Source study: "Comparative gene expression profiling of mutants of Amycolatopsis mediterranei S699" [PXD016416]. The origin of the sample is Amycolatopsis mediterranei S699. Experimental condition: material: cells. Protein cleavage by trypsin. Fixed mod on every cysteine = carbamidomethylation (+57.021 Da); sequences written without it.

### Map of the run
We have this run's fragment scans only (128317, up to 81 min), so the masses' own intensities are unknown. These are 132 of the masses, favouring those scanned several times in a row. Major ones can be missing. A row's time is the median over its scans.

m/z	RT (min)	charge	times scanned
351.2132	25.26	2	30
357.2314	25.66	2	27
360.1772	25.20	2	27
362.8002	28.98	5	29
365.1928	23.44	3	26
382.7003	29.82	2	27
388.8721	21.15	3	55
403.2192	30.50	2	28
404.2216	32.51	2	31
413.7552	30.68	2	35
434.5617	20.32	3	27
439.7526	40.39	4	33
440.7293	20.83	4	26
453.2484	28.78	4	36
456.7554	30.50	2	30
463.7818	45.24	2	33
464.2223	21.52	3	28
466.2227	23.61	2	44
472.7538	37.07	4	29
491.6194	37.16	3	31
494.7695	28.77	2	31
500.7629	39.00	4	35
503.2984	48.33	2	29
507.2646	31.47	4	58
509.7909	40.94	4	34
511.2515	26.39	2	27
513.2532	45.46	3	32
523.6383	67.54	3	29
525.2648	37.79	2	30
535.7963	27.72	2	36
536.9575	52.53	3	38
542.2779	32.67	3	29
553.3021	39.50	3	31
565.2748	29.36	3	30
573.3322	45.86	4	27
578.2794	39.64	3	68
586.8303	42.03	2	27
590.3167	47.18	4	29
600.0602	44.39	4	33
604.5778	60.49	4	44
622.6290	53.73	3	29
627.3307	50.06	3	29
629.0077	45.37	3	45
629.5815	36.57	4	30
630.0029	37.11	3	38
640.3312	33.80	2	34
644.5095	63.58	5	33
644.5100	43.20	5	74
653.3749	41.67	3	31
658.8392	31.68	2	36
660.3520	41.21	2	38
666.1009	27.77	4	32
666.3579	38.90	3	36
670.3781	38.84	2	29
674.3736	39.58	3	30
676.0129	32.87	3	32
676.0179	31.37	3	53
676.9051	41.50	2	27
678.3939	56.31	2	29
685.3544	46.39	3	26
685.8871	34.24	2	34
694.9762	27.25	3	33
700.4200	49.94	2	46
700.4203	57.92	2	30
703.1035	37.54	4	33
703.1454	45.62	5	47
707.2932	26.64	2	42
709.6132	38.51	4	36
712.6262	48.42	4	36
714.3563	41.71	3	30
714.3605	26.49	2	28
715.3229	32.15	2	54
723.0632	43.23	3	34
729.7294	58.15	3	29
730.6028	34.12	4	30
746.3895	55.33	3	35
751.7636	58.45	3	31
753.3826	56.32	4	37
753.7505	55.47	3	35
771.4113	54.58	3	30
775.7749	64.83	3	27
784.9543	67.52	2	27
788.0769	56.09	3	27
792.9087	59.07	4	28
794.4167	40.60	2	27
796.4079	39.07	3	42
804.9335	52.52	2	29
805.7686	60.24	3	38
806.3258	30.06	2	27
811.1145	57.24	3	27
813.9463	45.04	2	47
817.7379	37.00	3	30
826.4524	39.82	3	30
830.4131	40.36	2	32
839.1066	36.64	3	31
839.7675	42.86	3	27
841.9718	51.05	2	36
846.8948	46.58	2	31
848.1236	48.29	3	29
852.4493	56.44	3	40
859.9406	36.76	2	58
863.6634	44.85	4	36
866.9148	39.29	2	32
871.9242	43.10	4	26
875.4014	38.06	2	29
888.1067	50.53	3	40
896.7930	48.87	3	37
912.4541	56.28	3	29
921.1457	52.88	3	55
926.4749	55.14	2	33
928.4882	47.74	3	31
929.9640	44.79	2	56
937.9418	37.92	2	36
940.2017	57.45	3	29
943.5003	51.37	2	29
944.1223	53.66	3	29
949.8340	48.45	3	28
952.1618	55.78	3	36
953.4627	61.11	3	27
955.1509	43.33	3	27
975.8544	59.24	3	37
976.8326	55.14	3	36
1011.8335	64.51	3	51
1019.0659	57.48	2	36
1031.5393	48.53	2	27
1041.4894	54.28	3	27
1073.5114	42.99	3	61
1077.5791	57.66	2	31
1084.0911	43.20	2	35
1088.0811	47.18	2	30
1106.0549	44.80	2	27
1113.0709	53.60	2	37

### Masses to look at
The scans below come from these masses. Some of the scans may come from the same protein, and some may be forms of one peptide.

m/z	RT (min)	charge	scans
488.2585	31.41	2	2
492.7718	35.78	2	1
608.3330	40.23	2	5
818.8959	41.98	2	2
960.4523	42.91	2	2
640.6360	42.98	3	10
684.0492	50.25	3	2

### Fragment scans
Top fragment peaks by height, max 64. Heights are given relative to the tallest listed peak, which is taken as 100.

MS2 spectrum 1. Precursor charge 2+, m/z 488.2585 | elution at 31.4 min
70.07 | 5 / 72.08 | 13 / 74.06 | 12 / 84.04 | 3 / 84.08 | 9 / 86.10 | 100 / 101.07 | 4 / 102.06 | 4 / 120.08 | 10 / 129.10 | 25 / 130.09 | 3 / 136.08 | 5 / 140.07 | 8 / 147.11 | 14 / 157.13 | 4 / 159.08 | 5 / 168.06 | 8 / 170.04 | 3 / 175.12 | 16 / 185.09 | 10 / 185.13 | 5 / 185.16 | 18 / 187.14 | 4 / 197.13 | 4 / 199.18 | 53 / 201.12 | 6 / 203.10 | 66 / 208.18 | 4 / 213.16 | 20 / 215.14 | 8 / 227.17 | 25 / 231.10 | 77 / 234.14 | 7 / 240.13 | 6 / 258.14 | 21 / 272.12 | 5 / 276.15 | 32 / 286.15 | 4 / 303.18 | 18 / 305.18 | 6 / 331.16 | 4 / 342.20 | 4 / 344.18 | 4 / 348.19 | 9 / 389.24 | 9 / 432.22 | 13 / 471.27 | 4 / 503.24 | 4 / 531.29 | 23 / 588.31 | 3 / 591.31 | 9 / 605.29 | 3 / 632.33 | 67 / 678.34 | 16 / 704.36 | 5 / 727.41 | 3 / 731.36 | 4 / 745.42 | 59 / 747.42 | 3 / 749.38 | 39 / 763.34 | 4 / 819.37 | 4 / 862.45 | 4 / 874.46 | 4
Match: TEITVEQR 0.99
Assignments: y_1 175.12, y_2 303.18, y_3 432.22, y_4 531.29, y_5 632.33, y_6 745.42, y_7 874.46, b_2 231.10, b_3 344.18, y_2-NH3 286.15, y_6-H2O 727.41, a_1 74.06, a_2 203.10, int IT-CO 187.14, int IT-H2O 197.13, int TV 201.12, int IT 215.14, imm V 72.08, imm E-H2O 84.04, imm L/I 86.10, imm Q 101.07, imm E 102.06
Likely interfering peptide: LLASGSVNSK, 2+, precursor 488.28. Ions: y_1 147.11, b_2 227.17, y_2 234.14, y_3 348.19, y_6 591.31, y_7 678.34, y_8 749.38

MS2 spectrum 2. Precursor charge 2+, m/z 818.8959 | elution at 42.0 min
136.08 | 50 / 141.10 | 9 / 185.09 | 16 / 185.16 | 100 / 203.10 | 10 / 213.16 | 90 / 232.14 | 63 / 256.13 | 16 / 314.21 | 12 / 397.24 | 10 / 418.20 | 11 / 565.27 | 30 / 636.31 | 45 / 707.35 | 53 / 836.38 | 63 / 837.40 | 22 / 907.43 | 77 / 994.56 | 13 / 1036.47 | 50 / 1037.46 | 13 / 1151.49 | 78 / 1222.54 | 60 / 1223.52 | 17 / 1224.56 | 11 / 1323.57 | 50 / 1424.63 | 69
Match: LVTTADEAEAAFADGR 0.99
Assignments: y_2 232.14, y_4 418.20, y_5 565.27, y_6 636.31, y_7 707.35, y_8 836.38, y_9 907.43, y_10 1036.47, y_11 1151.49, y_12 1222.54, y_13 1323.57, y_14 1424.63, b_2 213.16, b_3 314.21, b_4-H2O 397.24, a_2 185.16, int TT-H2O 185.09, int TT 203.10

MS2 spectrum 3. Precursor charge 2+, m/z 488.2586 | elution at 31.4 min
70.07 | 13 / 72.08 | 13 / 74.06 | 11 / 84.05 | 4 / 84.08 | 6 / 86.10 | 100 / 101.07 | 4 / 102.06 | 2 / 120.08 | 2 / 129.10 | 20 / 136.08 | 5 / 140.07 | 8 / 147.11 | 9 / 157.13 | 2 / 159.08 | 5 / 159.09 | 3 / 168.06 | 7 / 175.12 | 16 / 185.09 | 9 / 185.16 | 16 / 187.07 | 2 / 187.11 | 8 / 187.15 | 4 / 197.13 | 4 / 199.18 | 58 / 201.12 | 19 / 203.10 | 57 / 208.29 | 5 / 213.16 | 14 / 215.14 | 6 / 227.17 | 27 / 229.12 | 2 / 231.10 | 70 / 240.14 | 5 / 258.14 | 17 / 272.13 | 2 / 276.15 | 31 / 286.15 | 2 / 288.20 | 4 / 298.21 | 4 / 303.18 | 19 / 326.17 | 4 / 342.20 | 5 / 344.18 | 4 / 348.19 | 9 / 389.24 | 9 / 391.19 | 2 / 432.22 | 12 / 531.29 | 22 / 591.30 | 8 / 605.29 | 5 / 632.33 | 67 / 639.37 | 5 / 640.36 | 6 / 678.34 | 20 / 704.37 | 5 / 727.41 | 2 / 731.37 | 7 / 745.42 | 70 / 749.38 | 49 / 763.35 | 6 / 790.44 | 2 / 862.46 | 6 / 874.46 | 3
Same precursor as scan 1 and at about the same time. Shared peaks include scan 1's b_3, y_1, y_2, y_3, y_4, y_5, y_6 and y_7.
Match: TEITVEQR 0.99
Assignments: y_1 175.12, y_2 303.18, y_3 432.22, y_4 531.29, y_5 632.33, y_6 745.42, y_7 874.46, b_2 231.10, b_3 344.18, y_2-NH3 286.15, y_6-H2O 727.41, b_3-H2O 326.17, a_1 74.06, a_2 203.10, int IT-CO 187.15, int IT-H2O 197.13, int TV 201.12, int IT 215.14, int VE 229.12, imm V 72.08, imm E-H2O 84.05, imm L/I 86.10, imm Q 101.07, imm E 102.06
Likely interfering peptide: LLASGSVNSK, 2+, precursor 488.28. Ions: y_1 147.11, b_2 227.17, b_3 298.21, y_3 348.19, y_6 591.30, y_7 678.34, y_8 749.38, y_9 862.46

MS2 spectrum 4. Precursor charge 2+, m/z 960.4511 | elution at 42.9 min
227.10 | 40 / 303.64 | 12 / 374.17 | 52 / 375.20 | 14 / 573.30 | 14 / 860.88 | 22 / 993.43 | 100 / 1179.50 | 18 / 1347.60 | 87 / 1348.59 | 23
Match: KAPEFPAWPQYDDAER 0.90
Assignments: y_3 375.20, y_8 993.43, y_9 1179.50, y_11 1347.60, y_14++ 860.88, b_5 573.30, int PE 227.10, int PEF 374.17

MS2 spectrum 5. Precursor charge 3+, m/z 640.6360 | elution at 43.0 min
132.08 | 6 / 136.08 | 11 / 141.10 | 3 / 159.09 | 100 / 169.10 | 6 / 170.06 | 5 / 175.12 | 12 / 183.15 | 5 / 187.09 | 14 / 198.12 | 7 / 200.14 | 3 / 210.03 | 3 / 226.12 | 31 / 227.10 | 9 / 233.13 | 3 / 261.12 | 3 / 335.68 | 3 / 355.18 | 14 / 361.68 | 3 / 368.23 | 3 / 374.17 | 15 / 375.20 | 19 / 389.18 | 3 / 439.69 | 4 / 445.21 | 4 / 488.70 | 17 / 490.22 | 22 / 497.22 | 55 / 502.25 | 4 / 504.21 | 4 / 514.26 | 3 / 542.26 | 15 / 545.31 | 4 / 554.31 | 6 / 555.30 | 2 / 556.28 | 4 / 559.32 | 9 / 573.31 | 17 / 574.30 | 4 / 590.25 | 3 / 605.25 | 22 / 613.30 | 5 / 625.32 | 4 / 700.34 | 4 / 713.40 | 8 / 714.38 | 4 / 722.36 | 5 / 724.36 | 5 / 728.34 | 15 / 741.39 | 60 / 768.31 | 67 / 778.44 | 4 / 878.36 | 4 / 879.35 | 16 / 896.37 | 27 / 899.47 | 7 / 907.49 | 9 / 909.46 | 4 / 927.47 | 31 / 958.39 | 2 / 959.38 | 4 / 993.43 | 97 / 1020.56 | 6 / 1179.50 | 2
Same neutral mass as scan 4, at another charge and at about the same time. Recurring here: that scan's b_5, y_3, y_8 and y_9.
Match: KAPEFPAWPQYDDAER 0.99
Assignments: y_1 175.12, y_3 375.20, y_4 490.22, y_5 605.25, y_6 768.31, y_7 896.37, y_8 993.43, y_8++ 497.22, y_9 1179.50, y_9++ 590.25, b_2 200.14, b_5 573.31, b_6++ 335.68, b_7 741.39, b_8 927.47, y_7-H2O 878.36, y_7-NH3 879.35, y_7-H2O++ 439.69, y_8-NH3++ 488.70, b_5-NH3 556.28, b_7-NH3 724.36, b_8-H2O 909.46, a_5 545.31, a_8 899.47, int AP-CO 141.10, int AP 169.10, int PQ-CO 198.12, int PQ 226.12, int PE 227.10, int PAW 355.18, int PEF 374.17, int APEF 445.21, int FPAW 502.25, int PQYD 504.21, int PEFPA 542.26, int PEFPAW 728.34, imm Y 136.08, imm W 159.09

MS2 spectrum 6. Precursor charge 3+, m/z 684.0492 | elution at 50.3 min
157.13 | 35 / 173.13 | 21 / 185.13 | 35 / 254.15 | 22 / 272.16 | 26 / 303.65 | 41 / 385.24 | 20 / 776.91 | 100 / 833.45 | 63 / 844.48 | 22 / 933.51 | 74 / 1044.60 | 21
Match: IASLLGAEGGHSIAESIGVLR 0.90
Assignments: y_8 844.48, y_10 1044.60, y_16++ 776.91, y_17++ 833.45, y_19++ 933.51, b_2 185.13, b_3 272.16, b_4 385.24, b_3-H2O 254.15, a_2 157.13

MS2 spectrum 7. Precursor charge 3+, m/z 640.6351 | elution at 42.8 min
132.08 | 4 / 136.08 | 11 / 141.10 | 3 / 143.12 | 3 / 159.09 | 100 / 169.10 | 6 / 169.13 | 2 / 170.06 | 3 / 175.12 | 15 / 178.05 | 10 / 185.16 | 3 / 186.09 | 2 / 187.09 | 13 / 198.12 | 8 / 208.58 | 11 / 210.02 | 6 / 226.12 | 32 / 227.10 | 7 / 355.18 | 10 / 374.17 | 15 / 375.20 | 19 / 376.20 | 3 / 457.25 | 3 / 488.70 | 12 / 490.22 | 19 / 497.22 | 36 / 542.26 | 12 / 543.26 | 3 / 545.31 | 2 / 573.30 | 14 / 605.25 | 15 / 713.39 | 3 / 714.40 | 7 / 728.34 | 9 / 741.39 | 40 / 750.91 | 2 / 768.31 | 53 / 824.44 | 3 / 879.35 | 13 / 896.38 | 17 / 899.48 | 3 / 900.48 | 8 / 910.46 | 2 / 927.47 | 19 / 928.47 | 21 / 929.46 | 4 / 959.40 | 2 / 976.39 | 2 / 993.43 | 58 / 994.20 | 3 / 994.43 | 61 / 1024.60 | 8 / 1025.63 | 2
The same precursor as scan 5 and at about the same time. The peaks in common include scan 5's y_1, y_3, y_4, y_5, y_6, y_7, y_8 and y_8++.
Match: KAPEFPAWPQYDDAER 0.99
Assignments: y_1 175.12, y_3 375.20, y_4 490.22, y_5 605.25, y_6 768.31, y_7 896.38, y_8 993.43, y_8++ 497.22, b_5 573.30, b_7 741.39, b_8 927.47, y_7-NH3 879.35, y_8-NH3 976.39, y_8-NH3++ 488.70, a_5 545.31, a_7 713.39, a_8 899.48, int AP-CO 141.10, int AP 169.10, int PQ-CO 198.12, int PQ 226.12, int PE 227.10, int PAW 355.18, int PEF 374.17, int PEFPAW 728.34, imm Y 136.08, imm W 159.09, b_8 isotope 928.47, y_8 isotope 994.43

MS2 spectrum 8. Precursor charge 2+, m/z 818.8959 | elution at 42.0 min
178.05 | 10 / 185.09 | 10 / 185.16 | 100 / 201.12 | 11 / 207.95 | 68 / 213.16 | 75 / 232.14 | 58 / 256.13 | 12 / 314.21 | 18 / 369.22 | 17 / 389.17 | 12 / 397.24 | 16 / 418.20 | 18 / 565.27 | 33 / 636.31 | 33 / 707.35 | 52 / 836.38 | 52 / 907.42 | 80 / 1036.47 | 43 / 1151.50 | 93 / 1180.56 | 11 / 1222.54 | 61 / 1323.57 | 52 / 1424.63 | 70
The same precursor as scan 2 and at about the same time. The peaks in common include that scan's y_7, y_8, y_9, y_10, y_11, y_12, y_13 and y_14.
Match: LVTTADEAEAAFADGR 0.99
Assignments: y_2 232.14, y_4 418.20, y_5 565.27, y_6 636.31, y_7 707.35, y_8 836.38, y_9 907.42, y_10 1036.47, y_11 1151.50, y_12 1222.54, y_13 1323.57, y_14 1424.63, b_2 213.16, b_3 314.21, b_4-H2O 397.24, a_2 185.16, int VT 201.12, int TTAD 389.17

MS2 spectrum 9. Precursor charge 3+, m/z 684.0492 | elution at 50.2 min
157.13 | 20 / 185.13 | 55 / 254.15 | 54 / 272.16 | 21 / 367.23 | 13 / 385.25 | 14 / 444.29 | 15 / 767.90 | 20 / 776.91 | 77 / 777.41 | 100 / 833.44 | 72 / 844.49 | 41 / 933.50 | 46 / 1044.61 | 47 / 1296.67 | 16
Same precursor as scan 6 and at about the same time. Recurring here: that scan's b_2, b_3, b_4, y_8, y_10, y_16++, y_17++ and y_19++.
Match: IASLLGAEGGHSIAESIGVLR 0.90
Assignments: y_4 444.29, y_8 844.49, y_10 1044.61, y_16++ 776.91, y_17++ 833.44, y_19++ 933.50, b_2 185.13, b_3 272.16, b_4 385.25, y_16-H2O++ 767.90, b_3-H2O 254.15, b_4-H2O 367.23, a_2 157.13, y_16++ isotope 777.41

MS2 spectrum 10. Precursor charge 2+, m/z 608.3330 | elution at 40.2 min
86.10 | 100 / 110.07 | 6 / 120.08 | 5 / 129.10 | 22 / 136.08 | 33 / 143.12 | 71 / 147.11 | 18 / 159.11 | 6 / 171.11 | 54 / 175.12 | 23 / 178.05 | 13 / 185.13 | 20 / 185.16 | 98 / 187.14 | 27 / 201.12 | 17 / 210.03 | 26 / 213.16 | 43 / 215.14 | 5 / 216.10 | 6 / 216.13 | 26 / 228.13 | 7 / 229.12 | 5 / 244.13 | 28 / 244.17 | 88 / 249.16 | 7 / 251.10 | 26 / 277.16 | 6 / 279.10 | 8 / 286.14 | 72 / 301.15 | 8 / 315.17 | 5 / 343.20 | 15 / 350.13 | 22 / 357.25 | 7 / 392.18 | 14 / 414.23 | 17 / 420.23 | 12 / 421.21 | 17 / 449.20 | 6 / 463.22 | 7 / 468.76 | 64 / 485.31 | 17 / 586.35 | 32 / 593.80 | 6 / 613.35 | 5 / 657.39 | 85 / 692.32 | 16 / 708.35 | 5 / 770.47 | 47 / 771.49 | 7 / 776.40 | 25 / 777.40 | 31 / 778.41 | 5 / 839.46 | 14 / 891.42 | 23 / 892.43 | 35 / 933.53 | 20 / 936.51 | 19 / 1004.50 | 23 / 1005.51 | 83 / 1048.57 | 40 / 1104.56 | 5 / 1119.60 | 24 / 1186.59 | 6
Match: not identified

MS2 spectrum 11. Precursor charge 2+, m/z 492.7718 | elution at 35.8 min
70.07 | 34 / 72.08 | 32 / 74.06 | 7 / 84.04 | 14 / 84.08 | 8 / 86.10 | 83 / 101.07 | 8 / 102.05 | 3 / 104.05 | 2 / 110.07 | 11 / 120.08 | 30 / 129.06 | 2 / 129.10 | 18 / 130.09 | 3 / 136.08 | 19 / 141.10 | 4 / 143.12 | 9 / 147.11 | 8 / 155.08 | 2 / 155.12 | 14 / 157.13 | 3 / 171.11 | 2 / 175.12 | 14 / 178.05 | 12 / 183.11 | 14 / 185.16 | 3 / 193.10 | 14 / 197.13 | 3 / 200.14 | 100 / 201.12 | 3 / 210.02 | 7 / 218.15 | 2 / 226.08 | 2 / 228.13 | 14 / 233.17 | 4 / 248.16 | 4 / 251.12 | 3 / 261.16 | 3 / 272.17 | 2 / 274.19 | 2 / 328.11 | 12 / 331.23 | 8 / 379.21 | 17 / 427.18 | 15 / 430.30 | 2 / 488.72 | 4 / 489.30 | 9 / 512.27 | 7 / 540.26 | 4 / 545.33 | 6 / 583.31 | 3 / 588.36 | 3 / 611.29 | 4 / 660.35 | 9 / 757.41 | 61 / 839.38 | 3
Match: NIPDDVLAK 0.99
Assignments: y_1 147.11, y_2 218.15, y_3 331.23, y_4 430.30, y_5 545.33, y_6 660.35, y_7 757.41, y_7++ 379.21, b_2 228.13, y_1-H2O 129.10, y_1-NH3 130.09, y_2-NH3 201.12, a_2 200.14, int PDD 328.11, int PDDV 427.18, imm P 70.07, imm V 72.08, imm K-NH3 84.08, imm L/I 86.10

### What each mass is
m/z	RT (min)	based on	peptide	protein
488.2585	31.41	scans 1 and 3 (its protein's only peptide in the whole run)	TEITVEQR	Anti-sigma factor (A0A9R0P5E5) (rests on one peptide)
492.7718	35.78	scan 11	NIPDDVLAK	Membrane dipeptidase (A0A9R0P6U1)
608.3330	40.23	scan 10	unlabelled	-
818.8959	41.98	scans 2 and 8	LVTTADEAEAAFADGR	Membrane dipeptidase (A0A9R0P6U1)
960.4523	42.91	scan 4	KAPEFPAWPQYDDAER	rifK
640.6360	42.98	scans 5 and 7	KAPEFPAWPQYDDAER	rifK
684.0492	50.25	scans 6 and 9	IASLLGAEGGHSIAESIGVLR	Membrane dipeptidase (A0A9R0P6U1)

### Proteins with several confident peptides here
- Scans 2, 6, 8, 9 and 11: 3 peptides of Membrane dipeptidase (RAM_44165, A0A9R0P6U1). These scans cover residues 107-143 and 231-239 of its 379 residues.